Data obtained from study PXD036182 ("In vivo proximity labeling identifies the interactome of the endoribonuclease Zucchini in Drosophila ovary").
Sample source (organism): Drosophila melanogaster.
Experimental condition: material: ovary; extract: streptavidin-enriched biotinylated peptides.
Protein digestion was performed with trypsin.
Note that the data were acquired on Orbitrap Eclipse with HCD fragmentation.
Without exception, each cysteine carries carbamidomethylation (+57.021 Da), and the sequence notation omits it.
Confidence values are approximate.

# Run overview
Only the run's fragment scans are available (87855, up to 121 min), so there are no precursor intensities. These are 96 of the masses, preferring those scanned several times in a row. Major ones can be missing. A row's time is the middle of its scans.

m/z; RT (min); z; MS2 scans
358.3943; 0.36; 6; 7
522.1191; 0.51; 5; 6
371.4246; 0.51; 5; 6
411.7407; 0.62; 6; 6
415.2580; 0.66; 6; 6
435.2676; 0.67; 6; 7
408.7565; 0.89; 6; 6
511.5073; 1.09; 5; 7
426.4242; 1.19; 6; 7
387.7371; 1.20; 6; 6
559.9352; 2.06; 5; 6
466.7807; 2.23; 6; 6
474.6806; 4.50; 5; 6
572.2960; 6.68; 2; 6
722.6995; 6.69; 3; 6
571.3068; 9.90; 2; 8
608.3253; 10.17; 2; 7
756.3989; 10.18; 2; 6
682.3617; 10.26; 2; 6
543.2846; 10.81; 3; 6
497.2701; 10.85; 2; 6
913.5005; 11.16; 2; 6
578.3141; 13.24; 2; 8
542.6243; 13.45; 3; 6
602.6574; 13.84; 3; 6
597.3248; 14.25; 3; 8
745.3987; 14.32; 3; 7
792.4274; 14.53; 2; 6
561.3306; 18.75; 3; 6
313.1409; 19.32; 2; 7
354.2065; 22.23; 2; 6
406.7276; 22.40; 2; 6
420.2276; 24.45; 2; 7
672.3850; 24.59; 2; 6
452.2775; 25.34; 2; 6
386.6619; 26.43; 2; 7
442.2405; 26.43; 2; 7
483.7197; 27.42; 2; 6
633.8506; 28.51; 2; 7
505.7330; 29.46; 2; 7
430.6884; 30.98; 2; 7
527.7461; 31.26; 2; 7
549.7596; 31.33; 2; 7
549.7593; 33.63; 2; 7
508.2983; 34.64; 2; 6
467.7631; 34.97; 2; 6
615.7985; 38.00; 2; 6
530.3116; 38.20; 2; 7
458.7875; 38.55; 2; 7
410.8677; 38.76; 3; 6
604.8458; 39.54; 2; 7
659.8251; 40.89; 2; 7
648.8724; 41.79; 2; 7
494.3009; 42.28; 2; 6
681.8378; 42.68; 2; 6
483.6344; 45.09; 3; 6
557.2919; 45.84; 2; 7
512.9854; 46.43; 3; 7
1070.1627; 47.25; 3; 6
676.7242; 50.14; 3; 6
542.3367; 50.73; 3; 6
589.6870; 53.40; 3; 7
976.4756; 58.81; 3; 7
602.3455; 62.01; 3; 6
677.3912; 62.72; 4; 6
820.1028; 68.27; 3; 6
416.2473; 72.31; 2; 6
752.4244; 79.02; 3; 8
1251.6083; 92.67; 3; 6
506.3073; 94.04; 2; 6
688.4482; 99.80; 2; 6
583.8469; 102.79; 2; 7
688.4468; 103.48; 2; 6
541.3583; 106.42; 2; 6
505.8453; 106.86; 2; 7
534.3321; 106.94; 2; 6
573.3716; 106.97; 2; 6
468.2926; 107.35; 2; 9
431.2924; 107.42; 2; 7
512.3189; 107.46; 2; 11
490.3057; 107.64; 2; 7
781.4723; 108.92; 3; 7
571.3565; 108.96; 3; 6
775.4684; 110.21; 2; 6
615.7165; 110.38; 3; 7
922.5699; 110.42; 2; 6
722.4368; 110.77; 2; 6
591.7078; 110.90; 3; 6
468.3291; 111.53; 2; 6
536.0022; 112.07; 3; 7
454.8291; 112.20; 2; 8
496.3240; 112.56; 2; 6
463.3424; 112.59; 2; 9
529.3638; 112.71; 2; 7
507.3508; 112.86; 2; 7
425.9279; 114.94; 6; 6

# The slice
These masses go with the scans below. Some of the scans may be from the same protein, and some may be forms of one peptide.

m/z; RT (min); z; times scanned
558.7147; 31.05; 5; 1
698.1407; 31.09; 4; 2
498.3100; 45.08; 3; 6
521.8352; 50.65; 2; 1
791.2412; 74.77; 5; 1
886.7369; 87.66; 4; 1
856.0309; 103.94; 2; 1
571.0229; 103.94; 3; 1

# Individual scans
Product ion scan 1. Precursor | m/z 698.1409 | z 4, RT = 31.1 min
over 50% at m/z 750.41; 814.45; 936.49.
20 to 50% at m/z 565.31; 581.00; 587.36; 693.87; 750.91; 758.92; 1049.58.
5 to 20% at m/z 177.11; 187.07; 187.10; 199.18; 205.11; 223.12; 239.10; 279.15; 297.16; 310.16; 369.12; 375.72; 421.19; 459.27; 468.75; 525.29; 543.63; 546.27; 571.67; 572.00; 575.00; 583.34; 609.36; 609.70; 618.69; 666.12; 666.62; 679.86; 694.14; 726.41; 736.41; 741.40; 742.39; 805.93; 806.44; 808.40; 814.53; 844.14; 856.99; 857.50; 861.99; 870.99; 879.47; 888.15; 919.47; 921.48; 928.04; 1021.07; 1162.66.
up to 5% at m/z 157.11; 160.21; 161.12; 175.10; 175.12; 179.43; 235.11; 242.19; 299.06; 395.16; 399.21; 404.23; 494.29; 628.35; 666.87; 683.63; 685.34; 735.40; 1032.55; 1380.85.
Sequence: LLNTKLESVADLSSRIKSNNATVSTK (60%) / none of these (40%)
Source protein: Uncharacterized protein, isoform B (Dmel\CG9727, A0A0B4KGM5), if the peptide is right
Identified fragments: 199.18 (a2), 525.29 (y10^2), 581.00 (b16^3), 736.41 (b14^2), 805.93 (b15-NH3^2), 814.45 (b15^2), 861.99 (b16-H2O^2), 870.99 (b16^2), 921.48 (y9), 1032.55 (y10-NH3), 1049.58 (y10), 1162.66 (y11)

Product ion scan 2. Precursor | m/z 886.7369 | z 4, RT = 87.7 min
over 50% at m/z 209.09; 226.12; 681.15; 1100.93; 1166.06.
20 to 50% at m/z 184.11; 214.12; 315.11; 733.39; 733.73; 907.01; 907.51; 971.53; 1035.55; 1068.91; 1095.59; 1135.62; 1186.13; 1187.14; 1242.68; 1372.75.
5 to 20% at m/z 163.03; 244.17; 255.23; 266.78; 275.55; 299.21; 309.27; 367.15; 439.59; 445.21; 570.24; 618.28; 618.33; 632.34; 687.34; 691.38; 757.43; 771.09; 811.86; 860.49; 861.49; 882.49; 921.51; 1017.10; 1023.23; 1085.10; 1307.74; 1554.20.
Sequence: NKPFAEIMKLTTVQEGIIVRCIQQLNETLR isolated at M+1 (90%)
Source protein: LD23303p (tst, Q9VCH8)
Identified fragments: 226.12 (b2-NH3), 445.21 (internal PFAE), 632.34 (y5), 687.34 (b6), 907.01 (y15^2), 907.51 (y15^2 13C), 971.53 (y16^2), 1035.55 (y17^2), 1085.10 (y18^2), 1100.93 (y28^3), 1135.62 (y19^2), 1186.13 (y20^2), 1242.68 (y21^2)

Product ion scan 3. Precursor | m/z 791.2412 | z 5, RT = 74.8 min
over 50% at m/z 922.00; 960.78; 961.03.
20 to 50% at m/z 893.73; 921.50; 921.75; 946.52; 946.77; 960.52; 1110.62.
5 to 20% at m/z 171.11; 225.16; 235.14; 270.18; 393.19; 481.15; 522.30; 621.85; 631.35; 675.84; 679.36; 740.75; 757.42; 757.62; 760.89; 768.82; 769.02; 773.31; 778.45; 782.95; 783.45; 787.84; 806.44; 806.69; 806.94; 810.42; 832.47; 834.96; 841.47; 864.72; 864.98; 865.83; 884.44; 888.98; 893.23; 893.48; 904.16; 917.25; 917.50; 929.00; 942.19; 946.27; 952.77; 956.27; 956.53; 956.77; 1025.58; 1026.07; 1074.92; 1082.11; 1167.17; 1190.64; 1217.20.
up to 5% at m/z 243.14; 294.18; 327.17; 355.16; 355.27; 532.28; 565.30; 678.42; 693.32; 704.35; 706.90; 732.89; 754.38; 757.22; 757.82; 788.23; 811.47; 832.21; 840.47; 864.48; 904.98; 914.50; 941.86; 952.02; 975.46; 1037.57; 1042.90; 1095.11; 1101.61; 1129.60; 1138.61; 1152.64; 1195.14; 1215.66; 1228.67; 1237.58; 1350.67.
Sequence: no peptide assigned

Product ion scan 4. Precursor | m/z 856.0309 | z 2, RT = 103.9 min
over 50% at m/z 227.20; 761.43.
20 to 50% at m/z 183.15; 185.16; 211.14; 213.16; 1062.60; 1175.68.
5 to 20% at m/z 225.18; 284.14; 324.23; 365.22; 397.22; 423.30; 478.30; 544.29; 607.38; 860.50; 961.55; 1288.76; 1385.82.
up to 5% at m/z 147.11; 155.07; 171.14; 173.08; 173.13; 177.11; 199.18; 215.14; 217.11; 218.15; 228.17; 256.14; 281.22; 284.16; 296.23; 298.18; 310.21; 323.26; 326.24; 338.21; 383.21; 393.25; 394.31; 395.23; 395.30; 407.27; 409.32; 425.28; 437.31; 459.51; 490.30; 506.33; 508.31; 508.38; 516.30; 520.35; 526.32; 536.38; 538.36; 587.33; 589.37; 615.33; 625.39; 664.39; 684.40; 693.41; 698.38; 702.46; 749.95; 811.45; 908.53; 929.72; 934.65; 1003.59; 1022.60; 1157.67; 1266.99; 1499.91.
Sequence: LVLPLLTTVPWLFAK (99%)
Source protein: Nidogen (Ndg, A1Z877)
Identified fragments: 147.11 (y1), 183.15 (internal LP-CO), 185.16 (a2), 211.14 (internal LP), 213.16 (b2), 215.14 (internal LT), 218.15 (y2), 256.14 (internal PW-CO), 284.14 (internal PW), 298.18 (internal TVP), 310.21 (internal VLP), 324.23 (internal LPL), 326.24 (b3), 365.22 (y3), 383.21 (internal VPW), 395.30 (a4), 397.22 (internal PWL), 423.30 (b4), 425.28 (internal PLLT), 437.31 (internal LPLL), 478.30 (y4), 508.38 (a5), 526.32 (internal PLLTT), 536.38 (b5), 544.29 (internal PWLF), 615.33 (internal PWLFA), 625.39 (internal PLLTTV), 664.39 (y5), 684.40 (y12-H2O^2), 693.41 (y12^2), 749.95 (y13^2), 761.43 (y6), 860.50 (y7), 961.55 (y8), 1062.60 (y9), 1157.67 (y10-H2O), 1175.68 (y10), 1288.76 (y11), 1385.82 (y12)

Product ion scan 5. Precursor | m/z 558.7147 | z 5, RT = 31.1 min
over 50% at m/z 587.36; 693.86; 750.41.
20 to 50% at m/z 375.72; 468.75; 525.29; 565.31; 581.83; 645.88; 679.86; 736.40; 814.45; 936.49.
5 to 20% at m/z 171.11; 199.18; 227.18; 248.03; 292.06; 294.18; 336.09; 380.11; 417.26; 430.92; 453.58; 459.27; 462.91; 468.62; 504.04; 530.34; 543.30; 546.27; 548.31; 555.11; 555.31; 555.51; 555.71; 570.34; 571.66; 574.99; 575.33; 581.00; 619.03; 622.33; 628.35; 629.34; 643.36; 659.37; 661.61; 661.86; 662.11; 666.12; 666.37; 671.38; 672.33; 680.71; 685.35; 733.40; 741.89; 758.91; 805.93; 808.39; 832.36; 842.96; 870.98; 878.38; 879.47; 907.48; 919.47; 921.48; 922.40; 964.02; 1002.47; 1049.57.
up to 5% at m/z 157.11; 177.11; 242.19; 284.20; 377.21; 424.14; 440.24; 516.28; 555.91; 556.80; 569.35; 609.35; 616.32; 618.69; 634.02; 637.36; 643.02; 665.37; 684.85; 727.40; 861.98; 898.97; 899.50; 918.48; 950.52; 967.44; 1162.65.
Sequence: LLNTKLESVADLSSRIKSNNATVSTK (60%) / none of these (40%)
Source protein: Uncharacterized protein, isoform B (Dmel\CG9727, A0A0B4KGM5), if the peptide is right
Identified fragments: 199.18 (a2), 227.18 (b2), 516.28 (y10-H2O^2), 525.29 (y10^2), 543.30 (b15^3), 555.11 (p-H2O^5), 555.31 (p-NH3^5), 555.51 (p-NH3^5 13C), 555.71 (p-NH3^5 13C2), 555.91 (p-NH3^5 13C3), 581.00 (b16^3), 581.83 (y11^2), 727.40 (b14-H2O^2), 736.40 (b14^2), 805.93 (b15-NH3^2), 814.45 (b15^2), 861.98 (b16-H2O^2), 870.98 (b16^2), 899.50 (b8), 921.48 (y9), 1049.57 (y10), 1162.65 (y11)
Further peaks fit a co-eluting peptide: IGLCAFSGYK [z=2] - 171.11 (b2), 284.20 (b3), 672.33 (y6), 832.36 (y7), 1002.47 (y9)

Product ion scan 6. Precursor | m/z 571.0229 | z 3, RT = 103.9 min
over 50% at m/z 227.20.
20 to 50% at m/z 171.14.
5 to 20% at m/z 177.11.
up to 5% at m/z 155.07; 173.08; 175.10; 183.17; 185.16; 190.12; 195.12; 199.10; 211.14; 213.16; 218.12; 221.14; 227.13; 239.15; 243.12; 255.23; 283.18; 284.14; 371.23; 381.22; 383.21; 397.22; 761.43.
Sequence: LVLPLLTTVPWLFAK (60%) / none of these (40%)
Source protein: Nidogen (Ndg, A1Z877), if the peptide is right
Identified fragments: 185.16 (a2), 213.16 (b2), 381.22 (y6^2), 761.43 (y6)

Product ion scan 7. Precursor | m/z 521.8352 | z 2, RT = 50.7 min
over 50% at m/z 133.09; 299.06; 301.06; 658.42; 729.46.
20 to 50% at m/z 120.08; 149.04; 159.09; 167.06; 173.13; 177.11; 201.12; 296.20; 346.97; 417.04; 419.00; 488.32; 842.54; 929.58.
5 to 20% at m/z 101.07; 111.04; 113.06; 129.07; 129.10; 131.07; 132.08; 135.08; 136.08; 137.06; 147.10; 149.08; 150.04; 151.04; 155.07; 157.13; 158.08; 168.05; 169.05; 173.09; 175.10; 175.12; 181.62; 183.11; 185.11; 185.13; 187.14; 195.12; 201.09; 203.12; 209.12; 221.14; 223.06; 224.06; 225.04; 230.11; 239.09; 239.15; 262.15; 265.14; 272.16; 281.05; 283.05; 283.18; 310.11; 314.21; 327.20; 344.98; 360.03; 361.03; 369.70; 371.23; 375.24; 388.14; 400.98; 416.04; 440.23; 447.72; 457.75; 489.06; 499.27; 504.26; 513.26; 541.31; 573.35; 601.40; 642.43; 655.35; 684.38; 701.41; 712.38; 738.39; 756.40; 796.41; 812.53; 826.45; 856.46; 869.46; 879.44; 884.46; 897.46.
Sequence: ISIAGIIISR (99%)
Source protein: Sol narae, isoform C (sona, B7YZP6)
Identified fragments: 173.13 (a2), 175.12 (y1), 183.11 (b2-H2O), 201.12 (b2), 262.15 (y2), 272.16 (internal SIA), 296.20 (b3-H2O), 314.21 (b3), 375.24 (y3), 488.32 (y4), 601.40 (y5), 658.42 (y6), 729.46 (y7), 842.54 (y8), 929.58 (y9)

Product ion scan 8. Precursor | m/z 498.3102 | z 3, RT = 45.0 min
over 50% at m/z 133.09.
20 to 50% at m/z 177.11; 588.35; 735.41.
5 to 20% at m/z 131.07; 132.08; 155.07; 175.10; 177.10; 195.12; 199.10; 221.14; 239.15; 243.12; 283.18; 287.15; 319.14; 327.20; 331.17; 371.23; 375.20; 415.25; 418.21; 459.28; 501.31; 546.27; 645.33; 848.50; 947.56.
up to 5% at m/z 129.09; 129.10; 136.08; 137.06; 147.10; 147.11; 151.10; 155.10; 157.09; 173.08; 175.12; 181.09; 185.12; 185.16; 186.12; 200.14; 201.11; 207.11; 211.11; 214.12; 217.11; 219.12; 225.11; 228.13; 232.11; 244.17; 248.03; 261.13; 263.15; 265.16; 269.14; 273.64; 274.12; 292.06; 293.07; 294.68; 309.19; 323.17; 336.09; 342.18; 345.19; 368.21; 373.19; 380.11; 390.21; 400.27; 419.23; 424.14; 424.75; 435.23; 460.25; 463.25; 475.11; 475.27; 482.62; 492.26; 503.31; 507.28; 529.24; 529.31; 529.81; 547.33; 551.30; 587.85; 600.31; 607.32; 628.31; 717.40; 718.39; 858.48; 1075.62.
Sequence: no reliable match

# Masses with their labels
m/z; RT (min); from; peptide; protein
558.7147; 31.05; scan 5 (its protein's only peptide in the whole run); LLNTKLESVADLSSRIKSNNATVSTK (uncertain); Uncharacterized protein, isoform B (A0A0B4KGM5), if the peptide is right (rests on one peptide)
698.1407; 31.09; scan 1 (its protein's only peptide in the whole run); LLNTKLESVADLSSRIKSNNATVSTK (uncertain); Uncharacterized protein, isoform B (A0A0B4KGM5), if the peptide is right (rests on one peptide)
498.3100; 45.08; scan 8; likely an ethoxylated polymer, in a series 44.026 Da apart in neutral mass; -
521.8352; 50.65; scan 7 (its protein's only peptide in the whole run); ISIAGIIISR; sona (rests on one peptide)
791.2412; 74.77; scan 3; no label; -
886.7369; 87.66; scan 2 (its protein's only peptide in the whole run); NKPFAEIMKLTTVQEGIIVRCIQQLNETLR isolated at M+1; tst (rests on one peptide)
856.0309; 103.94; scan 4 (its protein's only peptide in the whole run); LVLPLLTTVPWLFAK; Ndg (rests on one peptide)
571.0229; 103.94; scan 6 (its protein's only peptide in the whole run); LVLPLLTTVPWLFAK (uncertain); Ndg, if the peptide is right (rests on one peptide)